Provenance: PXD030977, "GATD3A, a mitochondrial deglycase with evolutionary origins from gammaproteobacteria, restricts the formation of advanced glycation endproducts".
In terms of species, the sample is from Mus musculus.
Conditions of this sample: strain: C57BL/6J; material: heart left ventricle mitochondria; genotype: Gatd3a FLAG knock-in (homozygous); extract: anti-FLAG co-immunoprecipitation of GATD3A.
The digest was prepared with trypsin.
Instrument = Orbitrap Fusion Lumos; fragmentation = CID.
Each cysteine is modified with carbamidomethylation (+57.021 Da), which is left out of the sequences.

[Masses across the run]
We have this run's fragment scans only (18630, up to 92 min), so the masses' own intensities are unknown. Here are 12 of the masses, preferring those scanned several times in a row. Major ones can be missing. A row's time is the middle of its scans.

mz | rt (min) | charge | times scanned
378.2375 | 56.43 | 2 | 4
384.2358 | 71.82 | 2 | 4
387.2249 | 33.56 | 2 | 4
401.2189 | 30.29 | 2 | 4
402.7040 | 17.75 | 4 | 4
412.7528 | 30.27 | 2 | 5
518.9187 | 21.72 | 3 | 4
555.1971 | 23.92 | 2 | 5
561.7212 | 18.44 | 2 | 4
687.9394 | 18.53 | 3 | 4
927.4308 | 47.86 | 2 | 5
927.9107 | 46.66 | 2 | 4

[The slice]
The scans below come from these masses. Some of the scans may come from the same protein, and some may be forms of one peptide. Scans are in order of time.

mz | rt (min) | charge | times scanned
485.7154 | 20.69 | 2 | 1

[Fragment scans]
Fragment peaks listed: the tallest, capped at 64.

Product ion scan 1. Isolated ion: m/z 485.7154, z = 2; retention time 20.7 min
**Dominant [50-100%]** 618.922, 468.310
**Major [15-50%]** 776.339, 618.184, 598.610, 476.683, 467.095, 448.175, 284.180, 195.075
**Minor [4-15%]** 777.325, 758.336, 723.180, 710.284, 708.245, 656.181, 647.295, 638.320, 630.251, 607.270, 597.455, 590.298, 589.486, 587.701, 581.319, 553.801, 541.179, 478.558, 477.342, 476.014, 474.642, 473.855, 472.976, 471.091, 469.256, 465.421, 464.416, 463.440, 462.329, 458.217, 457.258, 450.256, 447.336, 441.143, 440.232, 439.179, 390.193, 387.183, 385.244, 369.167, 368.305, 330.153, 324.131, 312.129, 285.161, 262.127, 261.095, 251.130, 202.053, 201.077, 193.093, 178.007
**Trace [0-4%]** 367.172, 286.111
Putative peptide: GHEQEEGGK (prob. 85%)
From: Glutamine amidotransferase-like class 1 domain-containing protein 3, mitochondrial (Gatd3, Q9D172)
Fragment matches: 324.131 [b3], 390.193 [y4], 630.251 [y6-NH3], 647.295 [y6], 710.284 [b6], 758.336 [y7-H2O], 776.339 [y7]

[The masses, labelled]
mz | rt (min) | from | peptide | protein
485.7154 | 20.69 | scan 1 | GHEQEEGGK | Gatd3